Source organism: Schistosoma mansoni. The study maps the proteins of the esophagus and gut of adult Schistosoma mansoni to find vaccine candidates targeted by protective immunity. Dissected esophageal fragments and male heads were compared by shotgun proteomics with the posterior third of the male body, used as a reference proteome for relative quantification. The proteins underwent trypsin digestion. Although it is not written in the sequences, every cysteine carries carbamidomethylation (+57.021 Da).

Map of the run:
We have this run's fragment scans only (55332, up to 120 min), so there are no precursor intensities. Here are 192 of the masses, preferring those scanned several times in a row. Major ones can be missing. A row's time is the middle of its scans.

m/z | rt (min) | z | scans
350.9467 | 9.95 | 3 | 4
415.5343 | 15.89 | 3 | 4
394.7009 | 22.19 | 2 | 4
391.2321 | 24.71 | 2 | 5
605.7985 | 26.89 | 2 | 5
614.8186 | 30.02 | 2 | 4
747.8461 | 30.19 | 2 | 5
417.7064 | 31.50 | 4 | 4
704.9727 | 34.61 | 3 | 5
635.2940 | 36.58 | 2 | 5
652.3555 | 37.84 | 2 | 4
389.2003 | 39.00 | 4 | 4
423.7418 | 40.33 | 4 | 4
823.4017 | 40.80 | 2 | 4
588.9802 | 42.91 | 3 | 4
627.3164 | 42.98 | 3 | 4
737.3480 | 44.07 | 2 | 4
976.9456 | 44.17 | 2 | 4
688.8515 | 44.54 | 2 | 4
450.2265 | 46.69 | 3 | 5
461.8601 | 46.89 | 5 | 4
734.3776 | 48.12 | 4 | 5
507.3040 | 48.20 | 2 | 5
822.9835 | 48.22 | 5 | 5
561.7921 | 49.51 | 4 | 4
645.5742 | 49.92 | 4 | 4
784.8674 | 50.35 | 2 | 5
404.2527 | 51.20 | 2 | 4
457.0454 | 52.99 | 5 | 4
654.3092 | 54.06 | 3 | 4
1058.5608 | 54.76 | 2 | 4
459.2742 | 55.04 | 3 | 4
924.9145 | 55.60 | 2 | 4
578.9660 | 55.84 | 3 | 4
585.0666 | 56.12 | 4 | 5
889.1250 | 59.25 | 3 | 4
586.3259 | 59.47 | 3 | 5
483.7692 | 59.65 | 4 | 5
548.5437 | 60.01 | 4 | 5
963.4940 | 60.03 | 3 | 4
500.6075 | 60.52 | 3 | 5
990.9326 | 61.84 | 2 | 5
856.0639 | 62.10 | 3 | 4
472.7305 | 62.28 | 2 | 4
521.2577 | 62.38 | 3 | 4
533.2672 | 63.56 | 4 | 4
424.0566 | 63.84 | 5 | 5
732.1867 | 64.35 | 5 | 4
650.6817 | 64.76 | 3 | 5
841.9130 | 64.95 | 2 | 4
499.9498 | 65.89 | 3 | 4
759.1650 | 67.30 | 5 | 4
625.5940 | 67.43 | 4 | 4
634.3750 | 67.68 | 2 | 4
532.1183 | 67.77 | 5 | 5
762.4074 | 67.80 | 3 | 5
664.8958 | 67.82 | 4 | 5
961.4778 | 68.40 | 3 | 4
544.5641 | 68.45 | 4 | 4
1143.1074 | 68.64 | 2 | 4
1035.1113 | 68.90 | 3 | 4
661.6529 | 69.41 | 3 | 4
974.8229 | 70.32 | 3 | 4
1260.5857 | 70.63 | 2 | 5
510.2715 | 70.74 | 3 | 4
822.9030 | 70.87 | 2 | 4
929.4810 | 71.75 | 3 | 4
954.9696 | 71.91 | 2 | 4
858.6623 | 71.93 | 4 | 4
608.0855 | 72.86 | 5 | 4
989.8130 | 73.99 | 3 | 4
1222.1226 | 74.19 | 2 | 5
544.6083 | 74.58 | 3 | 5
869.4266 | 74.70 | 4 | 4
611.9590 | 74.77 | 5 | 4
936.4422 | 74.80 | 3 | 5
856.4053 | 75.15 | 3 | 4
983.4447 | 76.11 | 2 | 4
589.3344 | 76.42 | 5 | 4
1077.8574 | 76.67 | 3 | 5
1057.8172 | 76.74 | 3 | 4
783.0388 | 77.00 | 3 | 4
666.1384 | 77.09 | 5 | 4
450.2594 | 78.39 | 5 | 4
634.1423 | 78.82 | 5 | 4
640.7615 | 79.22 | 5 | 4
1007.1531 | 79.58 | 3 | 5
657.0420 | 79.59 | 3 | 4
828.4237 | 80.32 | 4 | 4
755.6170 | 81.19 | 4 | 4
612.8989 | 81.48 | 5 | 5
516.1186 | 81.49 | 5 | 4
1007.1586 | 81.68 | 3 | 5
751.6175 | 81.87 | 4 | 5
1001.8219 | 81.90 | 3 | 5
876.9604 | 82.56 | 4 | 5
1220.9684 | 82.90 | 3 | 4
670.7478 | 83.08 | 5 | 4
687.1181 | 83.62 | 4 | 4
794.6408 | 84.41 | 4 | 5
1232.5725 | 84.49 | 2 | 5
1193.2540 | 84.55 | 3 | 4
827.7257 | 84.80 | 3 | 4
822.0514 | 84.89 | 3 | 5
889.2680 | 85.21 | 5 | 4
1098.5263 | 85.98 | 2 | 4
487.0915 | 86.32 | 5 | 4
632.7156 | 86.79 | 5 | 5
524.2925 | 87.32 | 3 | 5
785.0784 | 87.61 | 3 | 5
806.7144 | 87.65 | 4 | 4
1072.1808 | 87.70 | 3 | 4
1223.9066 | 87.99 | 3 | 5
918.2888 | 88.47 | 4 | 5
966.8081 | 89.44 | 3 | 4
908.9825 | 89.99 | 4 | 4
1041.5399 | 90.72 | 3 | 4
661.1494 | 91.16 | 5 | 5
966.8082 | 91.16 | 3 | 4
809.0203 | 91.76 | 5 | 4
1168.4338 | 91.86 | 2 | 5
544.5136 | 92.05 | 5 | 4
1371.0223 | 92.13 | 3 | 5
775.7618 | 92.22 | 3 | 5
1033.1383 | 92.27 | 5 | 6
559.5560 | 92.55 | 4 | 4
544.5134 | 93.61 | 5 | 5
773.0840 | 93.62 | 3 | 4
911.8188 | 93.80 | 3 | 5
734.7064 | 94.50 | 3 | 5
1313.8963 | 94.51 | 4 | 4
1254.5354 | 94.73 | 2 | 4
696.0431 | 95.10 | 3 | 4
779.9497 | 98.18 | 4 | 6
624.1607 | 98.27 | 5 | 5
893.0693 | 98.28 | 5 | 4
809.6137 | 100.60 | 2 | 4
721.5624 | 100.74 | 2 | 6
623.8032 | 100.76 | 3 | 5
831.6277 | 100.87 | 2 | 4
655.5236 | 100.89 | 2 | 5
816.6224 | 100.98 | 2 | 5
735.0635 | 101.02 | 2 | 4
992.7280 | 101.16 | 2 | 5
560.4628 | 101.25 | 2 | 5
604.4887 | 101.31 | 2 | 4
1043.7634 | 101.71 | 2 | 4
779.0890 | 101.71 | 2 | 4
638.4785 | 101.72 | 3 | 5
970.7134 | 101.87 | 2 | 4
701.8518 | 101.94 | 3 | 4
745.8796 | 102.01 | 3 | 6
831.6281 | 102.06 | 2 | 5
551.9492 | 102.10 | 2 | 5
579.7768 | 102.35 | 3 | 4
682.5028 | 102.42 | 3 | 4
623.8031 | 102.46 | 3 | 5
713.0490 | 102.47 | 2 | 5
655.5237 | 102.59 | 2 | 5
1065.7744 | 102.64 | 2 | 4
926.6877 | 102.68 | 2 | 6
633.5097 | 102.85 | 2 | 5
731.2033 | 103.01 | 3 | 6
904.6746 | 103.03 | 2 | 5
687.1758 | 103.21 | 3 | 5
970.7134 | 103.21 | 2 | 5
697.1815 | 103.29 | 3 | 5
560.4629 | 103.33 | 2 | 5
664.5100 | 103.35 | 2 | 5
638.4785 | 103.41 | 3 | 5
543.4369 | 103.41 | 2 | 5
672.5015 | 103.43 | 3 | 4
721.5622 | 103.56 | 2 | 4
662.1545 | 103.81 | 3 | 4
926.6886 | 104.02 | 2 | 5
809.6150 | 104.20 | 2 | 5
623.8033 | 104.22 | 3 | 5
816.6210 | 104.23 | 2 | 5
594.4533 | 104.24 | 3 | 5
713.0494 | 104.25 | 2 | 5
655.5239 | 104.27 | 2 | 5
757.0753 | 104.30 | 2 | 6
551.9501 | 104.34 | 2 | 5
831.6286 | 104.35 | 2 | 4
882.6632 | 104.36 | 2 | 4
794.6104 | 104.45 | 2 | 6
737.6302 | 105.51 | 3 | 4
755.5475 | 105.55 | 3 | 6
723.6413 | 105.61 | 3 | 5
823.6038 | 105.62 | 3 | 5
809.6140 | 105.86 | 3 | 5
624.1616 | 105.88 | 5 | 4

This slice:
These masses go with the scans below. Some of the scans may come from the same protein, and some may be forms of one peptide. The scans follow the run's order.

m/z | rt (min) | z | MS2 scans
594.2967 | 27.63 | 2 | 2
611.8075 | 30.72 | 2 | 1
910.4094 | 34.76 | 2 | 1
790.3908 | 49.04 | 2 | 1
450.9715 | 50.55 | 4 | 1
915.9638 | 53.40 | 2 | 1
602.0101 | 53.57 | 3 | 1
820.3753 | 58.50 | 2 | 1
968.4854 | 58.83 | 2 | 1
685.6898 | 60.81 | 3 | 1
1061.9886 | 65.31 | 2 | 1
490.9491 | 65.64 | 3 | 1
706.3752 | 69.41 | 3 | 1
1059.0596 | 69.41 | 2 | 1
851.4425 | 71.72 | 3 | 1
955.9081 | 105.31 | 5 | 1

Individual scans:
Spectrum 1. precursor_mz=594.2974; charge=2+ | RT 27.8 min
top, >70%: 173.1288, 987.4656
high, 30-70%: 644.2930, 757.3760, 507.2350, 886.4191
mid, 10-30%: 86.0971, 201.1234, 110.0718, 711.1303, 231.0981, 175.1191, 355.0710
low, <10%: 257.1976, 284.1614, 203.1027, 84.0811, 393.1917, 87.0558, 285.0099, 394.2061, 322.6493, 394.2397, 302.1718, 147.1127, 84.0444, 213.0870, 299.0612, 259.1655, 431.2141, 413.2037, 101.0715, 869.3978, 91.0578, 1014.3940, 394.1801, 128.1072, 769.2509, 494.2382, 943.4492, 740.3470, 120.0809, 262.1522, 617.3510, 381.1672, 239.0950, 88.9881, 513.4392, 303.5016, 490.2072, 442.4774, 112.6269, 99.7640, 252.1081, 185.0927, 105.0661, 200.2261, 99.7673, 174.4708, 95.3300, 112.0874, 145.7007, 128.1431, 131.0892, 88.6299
Annotation: 175.1191 y1 +R | 262.1522 y2 +S | 393.1917 y3 +M | 507.2350 y4 +N | 644.2930 y5 +H | 322.6493 y5++ | 757.3760 y6 +L | 886.4191 y7 +E | 987.4656 y8 +T | 494.2382 y8++ | 201.1234 b2 +SI | 302.1718 b3 +T | 431.2141 b4 +E | 490.2072 y4-NH3 | 740.3470 y6-NH3 | 869.3978 y7-NH3 | 284.1614 b3-H2O | 413.2037 b4-H2O | 173.1288 a2 | 203.1027 int(TE-CO) | 213.0870 int(TE-H2O) | 231.0981 int(TE) | 252.1081 int(HN) | 84.0444 E-H2O immonium | 86.0971 L/I immonium | 87.0558 N immonium | 110.0718 H immonium | 112.0874 R-NH3 immonium
First choice: SITELHNMSR
P(correct): 99%

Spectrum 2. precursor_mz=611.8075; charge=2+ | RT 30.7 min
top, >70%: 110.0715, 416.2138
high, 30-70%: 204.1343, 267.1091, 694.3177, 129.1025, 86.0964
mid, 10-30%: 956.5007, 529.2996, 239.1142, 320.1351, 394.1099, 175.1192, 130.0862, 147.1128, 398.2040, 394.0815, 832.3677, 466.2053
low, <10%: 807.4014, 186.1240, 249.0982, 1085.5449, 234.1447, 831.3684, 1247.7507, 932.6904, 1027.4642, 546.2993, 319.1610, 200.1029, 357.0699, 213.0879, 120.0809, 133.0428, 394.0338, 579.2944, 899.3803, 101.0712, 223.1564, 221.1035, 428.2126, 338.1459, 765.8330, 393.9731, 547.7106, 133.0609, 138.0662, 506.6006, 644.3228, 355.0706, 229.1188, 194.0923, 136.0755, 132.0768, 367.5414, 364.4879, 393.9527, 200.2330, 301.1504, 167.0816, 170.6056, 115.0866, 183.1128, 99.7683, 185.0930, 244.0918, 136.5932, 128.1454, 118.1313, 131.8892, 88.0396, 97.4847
Annotation: 147.1128 y1 +K | 204.1343 y2 +G | 319.1610 y3 +D | 416.2138 y4 +P | 529.2996 y5 +L | 644.3228 y6 +D | 956.5007 y9 +AQL | 1085.5449 y10 +E | 267.1091 b2 +HE | 338.1459 b3 +A | 466.2053 b4 +Q | 579.2944 b5 +L | 694.3177 b6 +D | 807.4014 b7 +L | 129.1025 y1-H2O | 130.0862 y1-NH3 | 186.1240 y2-H2O | 301.1504 y3-H2O | 398.2040 y4-H2O | 249.0982 b2-H2O | 320.1351 b3-H2O | 239.1142 a2 | 185.0930 int(PD-CO) | 200.1029 int(AQ) | 213.0879 int(PD) | 229.1188 int(LD) | 428.2126 int(AQLD) | 86.0964 L/I immonium | 88.0396 D immonium | 101.0712 Q immonium | 110.0715 H immonium
First choice: HEAQLDLPDGK
P(correct): 99%

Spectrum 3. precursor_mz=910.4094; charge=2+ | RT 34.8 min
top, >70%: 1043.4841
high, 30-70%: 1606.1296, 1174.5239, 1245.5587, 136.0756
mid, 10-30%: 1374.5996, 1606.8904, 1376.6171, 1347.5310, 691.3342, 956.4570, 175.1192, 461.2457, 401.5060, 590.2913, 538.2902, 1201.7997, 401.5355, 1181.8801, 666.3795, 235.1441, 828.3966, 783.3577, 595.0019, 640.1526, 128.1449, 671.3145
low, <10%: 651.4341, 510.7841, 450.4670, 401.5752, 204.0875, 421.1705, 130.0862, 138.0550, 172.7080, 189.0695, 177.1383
Annotation: 175.1192 y1 +R | 461.2457 y4 +SQA | 590.2913 y5 +E | 691.3342 y6 +T | 828.3966 y7 +H | 956.4570 y8 +Q | 1043.4841 y9 +S | 1174.5239 y10 +M | 1245.5587 y11 +A | 1374.5996 y12 +E | 189.0695 b2 +GM
First choice: GMGSLEAMSQHTESQAR
P(correct): 99%

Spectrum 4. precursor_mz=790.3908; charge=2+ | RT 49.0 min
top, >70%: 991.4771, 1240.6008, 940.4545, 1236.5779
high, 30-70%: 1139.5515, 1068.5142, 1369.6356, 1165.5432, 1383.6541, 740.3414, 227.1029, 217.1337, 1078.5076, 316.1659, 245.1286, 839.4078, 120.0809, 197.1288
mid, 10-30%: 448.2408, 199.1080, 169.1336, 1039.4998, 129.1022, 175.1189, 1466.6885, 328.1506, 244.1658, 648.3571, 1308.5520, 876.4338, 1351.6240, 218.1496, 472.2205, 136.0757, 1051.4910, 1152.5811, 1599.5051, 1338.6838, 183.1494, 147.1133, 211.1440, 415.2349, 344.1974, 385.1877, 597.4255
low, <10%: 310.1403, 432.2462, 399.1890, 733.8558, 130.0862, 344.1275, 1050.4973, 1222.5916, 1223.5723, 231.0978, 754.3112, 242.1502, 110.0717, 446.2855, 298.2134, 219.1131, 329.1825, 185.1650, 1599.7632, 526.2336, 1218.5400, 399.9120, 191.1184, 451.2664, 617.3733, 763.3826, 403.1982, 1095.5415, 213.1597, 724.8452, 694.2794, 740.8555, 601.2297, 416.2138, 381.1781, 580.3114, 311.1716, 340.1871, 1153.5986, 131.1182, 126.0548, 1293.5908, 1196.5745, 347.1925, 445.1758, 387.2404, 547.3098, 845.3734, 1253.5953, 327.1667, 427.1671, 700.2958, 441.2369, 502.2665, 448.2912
Annotation: 147.1133 y1 +K | 218.1496 y2 +A | 347.1925 y3 +E | 448.2408 y4 +T | 547.3098 y5 +V | 648.3571 y6 +T | 763.3826 y7 +D | 991.4771 y9 +PM | 1078.5076 y10 +S | 1165.5432 y11 +S | 1236.5779 y12 +A | 1383.6541 y13 +F | 740.8555 y14++ +P | 197.1288 b2 +VP | 344.1974 b3 +F | 415.2349 b4 +A | 502.2665 b5 +S | 129.1022 y1-H2O | 130.0862 y1-NH3 | 329.1825 y3-H2O | 169.1336 a2 | 387.2404 a4 | 316.1659 int(PFA) | 344.1275 int(PMD) | 403.1982 int(PFAS) | 445.1758 int(PMDT) | 120.0809 F immonium
First choice: VPFASSPMDTVTEAK
P(correct): 99%

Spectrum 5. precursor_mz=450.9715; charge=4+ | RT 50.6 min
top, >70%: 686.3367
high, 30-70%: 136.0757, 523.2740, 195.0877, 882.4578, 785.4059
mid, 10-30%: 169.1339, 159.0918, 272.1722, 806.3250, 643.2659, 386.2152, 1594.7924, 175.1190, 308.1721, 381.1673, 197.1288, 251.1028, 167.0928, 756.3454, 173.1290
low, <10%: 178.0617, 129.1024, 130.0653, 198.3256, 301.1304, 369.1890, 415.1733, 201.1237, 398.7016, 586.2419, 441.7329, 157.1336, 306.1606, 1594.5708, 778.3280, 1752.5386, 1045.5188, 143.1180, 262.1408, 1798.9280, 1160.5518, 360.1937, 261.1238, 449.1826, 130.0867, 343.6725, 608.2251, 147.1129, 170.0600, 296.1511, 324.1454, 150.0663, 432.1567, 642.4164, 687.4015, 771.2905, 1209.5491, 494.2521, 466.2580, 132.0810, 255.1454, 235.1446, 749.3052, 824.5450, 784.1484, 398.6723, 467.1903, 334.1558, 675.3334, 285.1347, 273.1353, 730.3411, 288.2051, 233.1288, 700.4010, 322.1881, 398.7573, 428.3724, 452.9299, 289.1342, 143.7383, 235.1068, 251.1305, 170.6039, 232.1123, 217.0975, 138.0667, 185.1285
Annotation: 175.1190 y1 +R | 272.1722 y2 +P | 386.2152 y3 +N | 523.2740 y4 +H | 262.1408 y4++ | 686.3367 y5 +Y | 343.6725 y5++ | 785.4059 y6 +V | 882.4578 y7 +P | 441.7329 y7++ | 1045.5188 y8 +Y | 1160.5518 y9 +D | 308.1721 b3 +IGH | 494.2521 b4 +W | 756.3454 b6 +FD | 255.1454 y2-NH3 | 369.1890 y3-NH3 | 143.1180 a2 | 466.2580 a4 | 167.0928 int(GH-CO) | 169.1339 int(PV-CO) | 195.0877 int(GH) | 197.1288 int(PV) | 233.1288 int(YP-CO) | 261.1238 int(YP) | 273.1353 int(YH-CO) | 296.1511 int(HW-CO) | 301.1304 int(YH) | 306.1606 int(WF-CO) | 324.1454 int(HW) | 334.1558 int(WF) | 360.1937 int(YPV) | 381.1673 int(GHW) | 415.1733 int(YHN) | 449.1826 int(WFD) | 586.2419 int(HWFD) | 136.0757 Y immonium | 159.0918 W immonium
First choice: IGHWFDYPVYHNPR
P(correct): 99%

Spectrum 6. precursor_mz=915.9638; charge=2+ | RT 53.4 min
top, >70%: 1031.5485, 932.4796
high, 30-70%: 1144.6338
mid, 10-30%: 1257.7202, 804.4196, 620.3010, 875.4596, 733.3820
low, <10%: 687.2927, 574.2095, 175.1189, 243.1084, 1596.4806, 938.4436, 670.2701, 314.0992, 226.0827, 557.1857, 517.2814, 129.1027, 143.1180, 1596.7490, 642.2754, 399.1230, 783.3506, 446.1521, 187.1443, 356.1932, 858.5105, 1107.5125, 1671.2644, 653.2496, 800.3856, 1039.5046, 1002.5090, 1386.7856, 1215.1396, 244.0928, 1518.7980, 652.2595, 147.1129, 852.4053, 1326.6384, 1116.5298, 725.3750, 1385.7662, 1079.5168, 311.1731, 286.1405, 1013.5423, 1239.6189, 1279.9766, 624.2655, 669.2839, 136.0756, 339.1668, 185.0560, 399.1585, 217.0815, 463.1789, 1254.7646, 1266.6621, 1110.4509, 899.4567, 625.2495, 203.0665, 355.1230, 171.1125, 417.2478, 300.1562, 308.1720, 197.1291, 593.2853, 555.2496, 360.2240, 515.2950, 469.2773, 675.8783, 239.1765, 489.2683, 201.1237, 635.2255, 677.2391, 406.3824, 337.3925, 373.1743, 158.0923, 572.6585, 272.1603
Annotation: 175.1189 y1 +R | 620.3010 y5 | 733.3820 y6 +I | 804.4196 y7 +A | 875.4596 y8 +A | 932.4796 y9 +G | 1031.5485 y10 +V | 1144.6338 y11 +I | 1257.7202 y12 +L | 1385.7662 y13 +Q | 203.0665 b2 +DS | 446.1521 b4 +EN | 574.2095 b5 +Q | 687.2927 b6 +L | 800.3856 b7 +I | 899.4567 b8 +V | 158.0923 y1-NH3 | 1013.5423 y10-H2O | 185.0560 b2-H2O | 314.0992 b3-H2O | 557.1857 b5-NH3 | 669.2839 b6-H2O | 670.2701 b6-NH3 | 783.3506 b7-NH3 | 201.1237 int(IS) | 217.0815 int(SE) | 226.0827 int(EN-H2O) | 243.1084 int(NQ) | 244.0928 int(EN) | 272.1603 int(AIS) | 356.1932 int(NQL) | 469.2773 int(NQLI)
First choice: DSENQLIVGAAISTQER
P(correct): 99%

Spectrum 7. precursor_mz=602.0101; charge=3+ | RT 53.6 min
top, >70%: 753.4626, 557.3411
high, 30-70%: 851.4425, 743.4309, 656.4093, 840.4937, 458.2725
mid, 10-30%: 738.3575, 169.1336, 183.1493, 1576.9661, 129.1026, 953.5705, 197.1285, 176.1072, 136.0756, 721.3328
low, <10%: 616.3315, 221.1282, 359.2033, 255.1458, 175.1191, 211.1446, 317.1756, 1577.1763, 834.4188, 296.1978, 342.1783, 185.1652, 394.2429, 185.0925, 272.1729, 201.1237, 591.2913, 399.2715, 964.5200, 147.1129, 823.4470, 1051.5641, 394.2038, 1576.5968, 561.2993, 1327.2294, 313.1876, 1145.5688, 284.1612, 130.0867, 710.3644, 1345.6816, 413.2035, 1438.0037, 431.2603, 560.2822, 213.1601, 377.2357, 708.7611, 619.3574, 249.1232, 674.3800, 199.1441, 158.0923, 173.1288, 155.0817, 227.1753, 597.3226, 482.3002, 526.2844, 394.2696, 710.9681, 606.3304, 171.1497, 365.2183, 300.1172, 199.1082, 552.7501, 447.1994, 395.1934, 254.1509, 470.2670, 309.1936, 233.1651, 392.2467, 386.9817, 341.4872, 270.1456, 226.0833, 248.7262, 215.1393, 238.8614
Annotation: 175.1191 y1 +R | 272.1729 y2 +P | 359.2033 y3 +S | 458.2725 y4 +V | 557.3411 y5 +V | 656.4093 y6 +V | 753.4626 y7 +P | 377.2357 y7++ | 840.4937 y8 +S | 953.5705 y9 +L | 591.2913 b5 | 738.3575 b6 +F | 851.4425 b7 +I | 964.5200 b8 +L | 1051.5641 b9 +S | 526.2844 b9++ | 158.0923 y1-NH3 | 255.1458 y2-NH3 | 342.1783 y3-NH3 | 221.1282 y4-NH3++ | 721.3328 b6-NH3 | 834.4188 b7-NH3 | 710.3644 a6 | 823.4470 a7 | 169.1336 int(PV-CO) | 171.1497 int(VV-CO) | 173.1288 int(LS-CO) | 185.0925 int(SP) | 197.1285 int(PV) | 199.1441 int(VV) | 201.1237 int(LS) | 227.1753 int(IL) | 284.1612 int(SPV) | 296.1978 int(PVV) | 447.1994 int(NQGF) | 482.3002 int(PVVVS) | 136.0756 Y immonium
First choice: KYNQGFILSPVVVSPR
P(correct): 99%

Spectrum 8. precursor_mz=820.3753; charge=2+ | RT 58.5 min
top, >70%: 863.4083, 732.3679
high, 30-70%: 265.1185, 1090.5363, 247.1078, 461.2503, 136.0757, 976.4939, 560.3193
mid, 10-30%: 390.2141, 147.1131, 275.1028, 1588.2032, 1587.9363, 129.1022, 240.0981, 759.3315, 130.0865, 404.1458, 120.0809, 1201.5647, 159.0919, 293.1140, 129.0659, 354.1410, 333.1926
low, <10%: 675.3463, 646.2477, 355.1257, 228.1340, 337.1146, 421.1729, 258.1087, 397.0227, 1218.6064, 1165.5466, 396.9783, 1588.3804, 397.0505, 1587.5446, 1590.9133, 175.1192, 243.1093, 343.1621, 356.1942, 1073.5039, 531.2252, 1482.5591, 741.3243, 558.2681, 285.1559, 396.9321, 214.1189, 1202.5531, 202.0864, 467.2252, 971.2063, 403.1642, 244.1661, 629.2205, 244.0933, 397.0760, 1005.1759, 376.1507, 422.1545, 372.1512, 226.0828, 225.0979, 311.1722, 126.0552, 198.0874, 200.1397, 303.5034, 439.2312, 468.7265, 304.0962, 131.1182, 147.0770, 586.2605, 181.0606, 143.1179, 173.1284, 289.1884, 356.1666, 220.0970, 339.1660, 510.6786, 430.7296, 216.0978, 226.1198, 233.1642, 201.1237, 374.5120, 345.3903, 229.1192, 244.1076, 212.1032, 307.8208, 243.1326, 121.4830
Annotation: 147.1131 y1 +K | 333.1926 y2 +W | 390.2141 y3 +G | 461.2503 y4 +A | 560.3193 y5 +V | 675.3463 y6 +D | 732.3679 y7 +G | 863.4083 y8 +M | 976.4939 y9 +L | 1090.5363 y10 +N | 293.1140 b2 +EY | 422.1545 b3 +E | 129.1022 y1-H2O | 130.0865 y1-NH3 | 1073.5039 y10-NH3 | 1201.5647 y11-NH3 | 275.1028 b2-H2O | 404.1458 b3-H2O | 646.2477 b5-H2O | 759.3315 b6-H2O | 265.1185 a2 | 129.0659 int(AG) | 200.1397 int(NL-CO) | 228.1340 int(NL) | 240.0981 int(EQ-H2O) | 243.1093 int(QN) | 244.1076 int(GW) | 258.1087 int(EQ) | 304.0962 int(MGD) | 343.1621 int(GDVA) | 354.1410 int(EQN-H2O) | 356.1942 int(QNL) | 372.1512 int(EQN) | 403.1642 int(MGDV) | 421.1729 int(YEQ) | 136.0757 Y immonium | 159.0919 W immonium
First choice: EYEQNLMGDVAGWK
P(correct): 99%

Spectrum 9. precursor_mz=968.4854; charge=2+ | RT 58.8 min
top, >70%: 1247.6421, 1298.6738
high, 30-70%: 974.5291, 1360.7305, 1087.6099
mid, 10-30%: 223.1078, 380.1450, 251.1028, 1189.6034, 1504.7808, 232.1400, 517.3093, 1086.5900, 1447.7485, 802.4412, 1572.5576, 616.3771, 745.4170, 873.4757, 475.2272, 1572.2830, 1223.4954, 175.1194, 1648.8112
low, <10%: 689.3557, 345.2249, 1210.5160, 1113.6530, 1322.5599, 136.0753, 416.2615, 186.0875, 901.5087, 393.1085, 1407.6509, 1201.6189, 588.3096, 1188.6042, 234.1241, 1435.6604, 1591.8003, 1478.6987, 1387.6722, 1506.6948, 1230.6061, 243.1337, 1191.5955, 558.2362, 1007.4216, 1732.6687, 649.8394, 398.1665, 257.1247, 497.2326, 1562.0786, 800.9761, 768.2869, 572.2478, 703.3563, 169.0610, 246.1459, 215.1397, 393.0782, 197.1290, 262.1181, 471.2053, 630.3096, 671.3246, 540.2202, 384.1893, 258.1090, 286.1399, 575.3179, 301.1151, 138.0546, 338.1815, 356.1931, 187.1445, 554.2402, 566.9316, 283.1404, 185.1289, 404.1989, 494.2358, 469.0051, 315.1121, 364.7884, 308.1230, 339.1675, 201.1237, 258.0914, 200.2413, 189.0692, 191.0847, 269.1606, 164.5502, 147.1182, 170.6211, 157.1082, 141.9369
Annotation: 175.1194 y1 +R | 232.1400 y2 +G | 345.2249 y3 +I | 416.2615 y4 +A | 517.3093 y5 +T | 616.3771 y6 +V | 745.4170 y7 +E | 873.4757 y8 +Q | 974.5291 y9 +T | 1087.6099 y10 +I | 1247.6421 y11 +C | 1360.7305 y12 +I | 1447.7485 y13 +S | 1504.7808 y14 +G | 1591.8003 y15 +S | 1648.8112 y16 +G | 157.1082 y1-H2O | 1230.6061 y11-NH3 | 471.2053 b6-H2O | 558.2362 b7-H2O | 671.3246 b8-H2O | 185.1289 int(AI) | 187.1445 int(IT-CO) | 189.0692 int(GM) | 197.1290 int(IT-H2O) | 201.1237 int(SI) | 215.1397 int(IT) | 258.1090 int(QE)
First choice: VGMGSGSICITQEVTAIGR
P(correct): 99%

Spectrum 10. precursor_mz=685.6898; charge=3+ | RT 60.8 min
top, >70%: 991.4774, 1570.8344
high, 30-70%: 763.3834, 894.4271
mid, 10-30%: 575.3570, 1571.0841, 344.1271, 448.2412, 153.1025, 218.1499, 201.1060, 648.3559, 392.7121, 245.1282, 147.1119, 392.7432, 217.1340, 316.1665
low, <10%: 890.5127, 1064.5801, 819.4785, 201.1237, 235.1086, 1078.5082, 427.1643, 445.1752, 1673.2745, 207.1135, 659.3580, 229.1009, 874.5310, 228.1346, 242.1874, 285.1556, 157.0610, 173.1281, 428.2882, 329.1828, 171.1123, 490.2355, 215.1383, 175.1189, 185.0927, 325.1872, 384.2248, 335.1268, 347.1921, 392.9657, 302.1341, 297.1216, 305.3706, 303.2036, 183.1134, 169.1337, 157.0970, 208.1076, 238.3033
Relative to scan 4, the neutral mass is about 475.28 Da heavier. The peaks in common include that scan's y1, y2, y3, y4, y6, y7, y9 and y10. Moved by the same mass: scan 4's b3 to 819.4785 (b7 here), b4 to 890.5127 (b8 here).
Annotation: 147.1119 y1 +K | 218.1499 y2 +A | 347.1921 y3 +E | 448.2412 y4 +T | 648.3559 y6 +TV | 763.3834 y7 +D | 894.4271 y8 +M | 991.4774 y9 +P | 1078.5082 y10 +S | 235.1086 b2 +FS | 575.3570 b5 +LKV | 819.4785 b7 +PF | 890.5127 b8 +A | 1064.5801 b10 +SS | 201.1237 y2-NH3 | 329.1828 y3-H2O | 316.1665 y6-NH3++ | 207.1135 a2 | 157.0970 int(SP-CO) | 185.0927 int(SP) | 201.1060 int(PM-CO) | 217.1340 int(PF-CO) | 229.1009 int(PM) | 242.1874 int(LK) | 245.1282 int(PF) | 302.1341 int(TEA) | 344.1271 int(PMD) | 428.2882 int(SLKV) | 445.1752 int(PMDT)
First choice: FSLKVPFASSPMDTVTEAK
P(correct): 99%

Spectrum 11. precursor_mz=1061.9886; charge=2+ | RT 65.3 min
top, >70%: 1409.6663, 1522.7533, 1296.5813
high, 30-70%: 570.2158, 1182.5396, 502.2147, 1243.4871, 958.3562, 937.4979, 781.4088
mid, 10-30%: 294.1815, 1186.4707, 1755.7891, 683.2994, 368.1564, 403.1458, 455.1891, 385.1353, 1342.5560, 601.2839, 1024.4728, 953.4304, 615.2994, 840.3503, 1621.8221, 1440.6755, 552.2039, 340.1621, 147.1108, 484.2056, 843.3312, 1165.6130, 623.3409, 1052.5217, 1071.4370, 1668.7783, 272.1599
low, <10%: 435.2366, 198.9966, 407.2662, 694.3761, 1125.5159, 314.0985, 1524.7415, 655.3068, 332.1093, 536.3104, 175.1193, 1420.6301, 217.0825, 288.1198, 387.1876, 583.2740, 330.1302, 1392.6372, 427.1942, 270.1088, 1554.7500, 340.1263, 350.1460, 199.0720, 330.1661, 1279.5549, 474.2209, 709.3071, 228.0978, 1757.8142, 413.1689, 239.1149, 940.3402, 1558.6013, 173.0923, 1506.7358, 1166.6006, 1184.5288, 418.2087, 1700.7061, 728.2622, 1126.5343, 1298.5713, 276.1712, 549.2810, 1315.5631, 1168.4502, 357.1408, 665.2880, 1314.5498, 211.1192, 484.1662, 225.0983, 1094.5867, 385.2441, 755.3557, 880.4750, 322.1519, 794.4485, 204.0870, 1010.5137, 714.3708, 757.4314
Annotation: 147.1108 y1 +K | 294.1815 y2 +F | 407.2662 y3 +L | 536.3104 y4 +E | 623.3409 y5 +S | 694.3761 y6 +A | 781.4088 y7 +S | 880.4750 y8 +V | 937.4979 y9 +G | 1052.5217 y10 +D | 1165.6130 y11 +L | 1440.6755 y13 +CD | 1668.7783 y15 +DL | 368.1564 b3 +[Acetyl]-STH | 455.1891 b4 +S | 570.2158 b5 +D | 683.2994 b6 +L | 843.3312 b7 +C | 958.3562 b8 +D | 1071.4370 b9 +L | 1186.4707 b10 +D | 1243.4871 b11 +G | 1342.5560 b12 +V | 276.1712 y2-H2O | 350.1460 b3-H2O | 552.2039 b5-H2O | 665.2880 b6-H2O | 940.3402 b8-H2O | 1168.4502 b10-H2O | 340.1621 a3 | 427.1942 a4 | 655.3068 a6 | 199.0720 int(SE-H2O) | 211.1192 int(TH-CO) | 217.0825 int(SE) | 225.0983 int(HS) | 239.1149 int(TH) | 270.1088 int(ASE-H2O) | 288.1198 int(ASE) | 330.1661 int(SEL) | 340.1263 int(HSD)
First choice: [Acetyl]-STHSDLCDLDGVSASELFK
P(correct): 99%
Probably mixed in: VDDTAVIINGTALMCNPYR, 2+, precursor 1062.02. Ions: 175.1193 y1 | 330.1302 b3 | 435.2366 y3 | 502.2147 b5 | 549.2810 y4 | 601.2839 b6 | 709.3071 y5 | 714.3708 b7 | 840.3503 y6 | 953.4304 y7 | 1024.4728 y8 | 1125.5159 y9 | 1182.5396 y10 | 1296.5813 y11 | 1409.6663 y12 | 1522.7533 y13 | 1621.8221 y14

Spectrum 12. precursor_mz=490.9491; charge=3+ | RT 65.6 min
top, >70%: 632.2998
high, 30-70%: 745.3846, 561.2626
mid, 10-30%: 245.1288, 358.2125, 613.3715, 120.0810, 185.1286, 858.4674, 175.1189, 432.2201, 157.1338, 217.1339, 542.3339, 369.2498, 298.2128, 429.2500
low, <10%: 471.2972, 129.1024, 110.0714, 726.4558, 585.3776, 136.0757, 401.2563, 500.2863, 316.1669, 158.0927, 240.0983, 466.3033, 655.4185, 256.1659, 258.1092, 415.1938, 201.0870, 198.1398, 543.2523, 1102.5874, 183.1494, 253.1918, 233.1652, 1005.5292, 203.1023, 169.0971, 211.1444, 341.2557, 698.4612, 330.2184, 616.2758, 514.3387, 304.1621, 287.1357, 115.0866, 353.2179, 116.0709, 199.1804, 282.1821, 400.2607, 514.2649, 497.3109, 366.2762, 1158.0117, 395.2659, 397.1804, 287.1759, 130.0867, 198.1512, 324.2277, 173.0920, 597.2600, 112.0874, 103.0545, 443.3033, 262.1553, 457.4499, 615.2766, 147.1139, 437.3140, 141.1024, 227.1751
Annotation: 175.1189 y1 +R | 304.1621 y2 +E | 432.2201 y3 +Q | 561.2626 y4 +E | 632.2998 y5 +A | 745.3846 y6 +I | 858.4674 y7 +I | 1005.5292 y8 +F | 1102.5874 y9 +P | 185.1286 b2 +IA | 298.2128 b3 +L | 369.2498 b4 +A | 466.3033 b5 +P | 613.3715 b6 +F | 726.4558 b7 +I | 158.0927 y1-NH3 | 287.1357 y2-NH3 | 415.1938 y3-NH3 | 543.2523 y4-H2O | 615.2766 y5-NH3 | 157.1338 a2 | 341.2557 a4 | 585.3776 a6 | 698.4612 a7 | 141.1024 int(AP-CO) | 169.0971 int(AP) | 173.0920 int(AE-CO) | 199.1804 int(II-CO) | 201.0870 int(AE) | 217.1339 int(PF-CO) | 227.1751 int(II) | 240.0983 int(EQ-H2O) | 245.1288 int(PF) | 256.1659 int(ALA) | 258.1092 int(EQ) | 282.1821 int(LAP) | 316.1669 int(APF) | 353.2179 int(ALAP) | 358.2125 int(PFI) | 429.2500 int(LAPF) | 471.2972 int(PFII) | 542.3339 int(PFIIA) | 112.0874 R-NH3 immonium | 120.0810 F immonium
First choice: IALAPFIIAEQER
P(correct): 99%

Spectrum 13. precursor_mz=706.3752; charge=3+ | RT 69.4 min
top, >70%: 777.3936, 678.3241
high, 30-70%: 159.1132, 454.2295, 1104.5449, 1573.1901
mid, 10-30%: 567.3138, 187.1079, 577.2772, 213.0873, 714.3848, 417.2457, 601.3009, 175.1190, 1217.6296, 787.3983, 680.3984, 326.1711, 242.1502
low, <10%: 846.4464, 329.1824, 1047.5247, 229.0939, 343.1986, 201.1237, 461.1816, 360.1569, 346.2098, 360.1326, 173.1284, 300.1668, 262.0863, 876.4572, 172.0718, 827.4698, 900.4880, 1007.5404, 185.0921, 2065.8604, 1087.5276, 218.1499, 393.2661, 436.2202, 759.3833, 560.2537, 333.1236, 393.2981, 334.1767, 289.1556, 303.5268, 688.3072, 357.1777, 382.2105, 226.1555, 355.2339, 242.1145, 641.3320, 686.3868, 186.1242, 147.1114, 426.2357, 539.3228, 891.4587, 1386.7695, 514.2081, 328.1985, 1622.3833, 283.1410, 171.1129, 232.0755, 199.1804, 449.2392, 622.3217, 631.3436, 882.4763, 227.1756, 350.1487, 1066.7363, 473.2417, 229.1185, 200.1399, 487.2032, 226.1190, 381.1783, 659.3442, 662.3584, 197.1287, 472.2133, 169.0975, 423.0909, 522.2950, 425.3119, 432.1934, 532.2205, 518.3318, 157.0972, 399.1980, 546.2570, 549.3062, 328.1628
Annotation: 147.1114 y1 +K | 218.1499 y2 +A | 346.2098 y3 +Q | 417.2457 y4 +A | 577.2772 y5 +C | 678.3241 y6 +T | 777.3936 y7 +V | 876.4572 y8 +V | 1047.5247 y10 +GN | 1104.5449 y11 +G | 1217.6296 y12 +I | 187.1079 b2 +SV | 334.1767 b3 +F | 546.2570 b5 +PD | 659.3442 b6 +L | 787.3983 b7 +Q | 900.4880 b8 +I | 200.1399 y2-H2O | 201.1237 y2-NH3 | 328.1985 y3-H2O | 329.1824 y3-NH3 | 560.2537 y5-NH3 | 759.3833 y7-H2O | 1087.5276 y11-NH3 | 169.0975 b2-H2O | 641.3320 b6-H2O | 882.4763 b8-H2O | 159.1132 a2 | 631.3436 a6 | 171.1129 int(IG) | 172.0718 int(GN) | 185.0921 int(PD-CO) | 199.1804 int(II-CO) | 213.0873 int(PD) | 227.1756 int(II) | 229.0939 int(GGN) | 229.1185 int(DL) | 232.0755 int(CA) | 242.1502 int(LQ) | 262.0863 int(TC) | 326.1711 int(PDL) | 328.1628 int(GGNV) | 333.1236 int(TCA) | 355.2339 int(LQI) | 357.1777 int(DLQ) | 360.1326 int(CAQ) | 360.1569 int(FPD) | 432.1934 int(VTCA) | 454.2295 int(PDLQ) | 461.1816 int(TCAQ) | 473.2417 int(FPDL) | 567.3138 int(PDLQI) | 680.3984 int(PDLQII)
First choice: SVFPDLQIIGGNVVTCAQAK
P(correct): 99%

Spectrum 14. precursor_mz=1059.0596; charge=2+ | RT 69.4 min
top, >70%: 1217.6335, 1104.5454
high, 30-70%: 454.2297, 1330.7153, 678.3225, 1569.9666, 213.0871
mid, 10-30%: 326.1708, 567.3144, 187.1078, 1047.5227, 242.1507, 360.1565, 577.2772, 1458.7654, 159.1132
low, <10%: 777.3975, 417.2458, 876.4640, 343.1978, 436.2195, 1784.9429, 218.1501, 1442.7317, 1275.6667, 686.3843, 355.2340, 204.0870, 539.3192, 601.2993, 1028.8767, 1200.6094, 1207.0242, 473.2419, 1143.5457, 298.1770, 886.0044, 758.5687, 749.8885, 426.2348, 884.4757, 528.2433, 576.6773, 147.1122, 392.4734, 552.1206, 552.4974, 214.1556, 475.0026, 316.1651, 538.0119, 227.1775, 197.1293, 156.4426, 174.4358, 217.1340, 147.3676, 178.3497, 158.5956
Same neutral mass as scan 13, in a different charge state and at about the same time. The peaks in common include that scan's y4, y5, y6, y7, y8, y10, y11 and y12.
Annotation: 147.1122 y1 +K | 218.1501 y2 +A | 417.2458 y4 +AQ | 577.2772 y5 +C | 678.3225 y6 +T | 777.3975 y7 +V | 876.4640 y8 +V | 1047.5227 y10 +GN | 1104.5454 y11 +G | 1217.6335 y12 +I | 1330.7153 y13 +I | 1458.7654 y14 +Q | 187.1078 b2 +SV | 1200.6094 y12-NH3 | 316.1651 b3-H2O | 528.2433 b5-H2O | 159.1132 a2 | 213.0871 int(PD) | 214.1556 int(LQ-CO) | 227.1775 int(II) | 242.1507 int(LQ) | 326.1708 int(PDL) | 355.2340 int(LQI) | 360.1565 int(FPD) | 454.2297 int(PDLQ) | 473.2419 int(FPDL) | 567.3144 int(PDLQI)
First choice: SVFPDLQIIGGNVVTCAQAK
P(correct): 99%

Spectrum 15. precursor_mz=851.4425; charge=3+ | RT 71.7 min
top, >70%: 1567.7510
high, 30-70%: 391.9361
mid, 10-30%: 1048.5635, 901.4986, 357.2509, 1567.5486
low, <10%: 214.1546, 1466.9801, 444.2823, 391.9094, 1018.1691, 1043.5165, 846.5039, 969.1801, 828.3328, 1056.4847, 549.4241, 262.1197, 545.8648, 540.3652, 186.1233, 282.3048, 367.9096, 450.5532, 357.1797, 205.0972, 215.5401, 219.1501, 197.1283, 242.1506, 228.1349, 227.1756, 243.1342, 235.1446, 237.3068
Annotation: 357.2509 y3 +PLK | 444.2823 y4 +S | 901.4986 y8 | 1048.5635 y9 +F | 242.1506 b2 +QI | 214.1546 a2
First choice: QIFVYNLENGPTQFSQLESPLK
P(correct): 60%

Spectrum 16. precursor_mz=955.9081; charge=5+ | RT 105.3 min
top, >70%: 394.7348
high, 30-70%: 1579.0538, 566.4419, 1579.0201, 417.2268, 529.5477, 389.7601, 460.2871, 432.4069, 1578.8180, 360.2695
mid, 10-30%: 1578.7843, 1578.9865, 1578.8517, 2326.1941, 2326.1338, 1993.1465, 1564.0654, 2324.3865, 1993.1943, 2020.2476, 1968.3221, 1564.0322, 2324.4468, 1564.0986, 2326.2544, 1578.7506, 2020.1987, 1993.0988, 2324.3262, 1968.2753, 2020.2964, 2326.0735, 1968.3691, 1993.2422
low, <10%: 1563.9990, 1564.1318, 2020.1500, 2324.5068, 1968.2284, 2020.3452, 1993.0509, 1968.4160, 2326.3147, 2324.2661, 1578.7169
Annotation: no assignments
First choice: no reliable match

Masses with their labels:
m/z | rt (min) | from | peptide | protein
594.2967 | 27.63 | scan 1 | SITELHNMSR | Inosine-5'-monophosphate dehydrogenase (G4V9I5)
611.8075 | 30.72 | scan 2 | HEAQLDLPDGK | Solute carrier family, putative (A0A3Q0KSC3)
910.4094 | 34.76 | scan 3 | GMGSLEAMSQHTESQAR | Inosine-5'-monophosphate dehydrogenase (G4V9I5)
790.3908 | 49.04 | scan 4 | VPFASSPMDTVTEAK | Inosine-5'-monophosphate dehydrogenase (G4V9I5)
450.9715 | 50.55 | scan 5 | IGHWFDYPVYHNPR | NADH dehydrogenase [ubiquinone] 1 alpha subcomplex subunit 13 (G4LXG8)
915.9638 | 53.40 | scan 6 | DSENQLIVGAAISTQER | Inosine-5'-monophosphate dehydrogenase (G4V9I5)
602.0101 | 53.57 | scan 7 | KYNQGFILSPVVVSPR | Inosine-5'-monophosphate dehydrogenase (G4V9I5)
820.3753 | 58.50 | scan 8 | EYEQNLMGDVAGWK | NADH dehydrogenase [ubiquinone] 1 alpha subcomplex subunit 13 (G4LXG8)
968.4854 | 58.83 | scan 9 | VGMGSGSICITQEVTAIGR | Inosine-5'-monophosphate dehydrogenase (G4V9I5)
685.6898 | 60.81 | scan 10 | FSLKVPFASSPMDTVTEAK | Inosine-5'-monophosphate dehydrogenase (G4V9I5)
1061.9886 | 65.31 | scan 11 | [Acetyl]-STHSDLCDLDGVSASELFK | Inosine-5'-monophosphate dehydrogenase (G4V9I5)
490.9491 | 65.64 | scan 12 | IALAPFIIAEQER | NADH dehydrogenase [ubiquinone] 1 alpha subcomplex subunit 13 (G4LXG8)
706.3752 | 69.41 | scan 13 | SVFPDLQIIGGNVVTCAQAK | Inosine-5'-monophosphate dehydrogenase (G4V9I5)
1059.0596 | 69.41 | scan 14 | SVFPDLQIIGGNVVTCAQAK | Inosine-5'-monophosphate dehydrogenase (G4V9I5)
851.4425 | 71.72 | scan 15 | QIFVYNLENGPTQFSQLESPLK (uncertain) | mRNA export protein rae1-related (G4VQN0), if the peptide is right
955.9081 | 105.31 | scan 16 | unassigned | -

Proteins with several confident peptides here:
- Scans 1, 3, 4, 6, 7, 9, 10, 11, 13 and 14: 9 peptides of Inosine-5'-monophosphate dehydrogenase (G4V9I5). These scans cover residues 2-20, 54-72, 104-119, 234-250, 287-306, 318-336, 408-424 and 470-479 of its 509 residues.
- Scans 5, 8 and 12: 3 peptides of NADH dehydrogenase [ubiquinone] 1 alpha subcomplex subunit 13 (G4LXG8). These scans cover residues 67-79 and 90-117 of its 148 residues.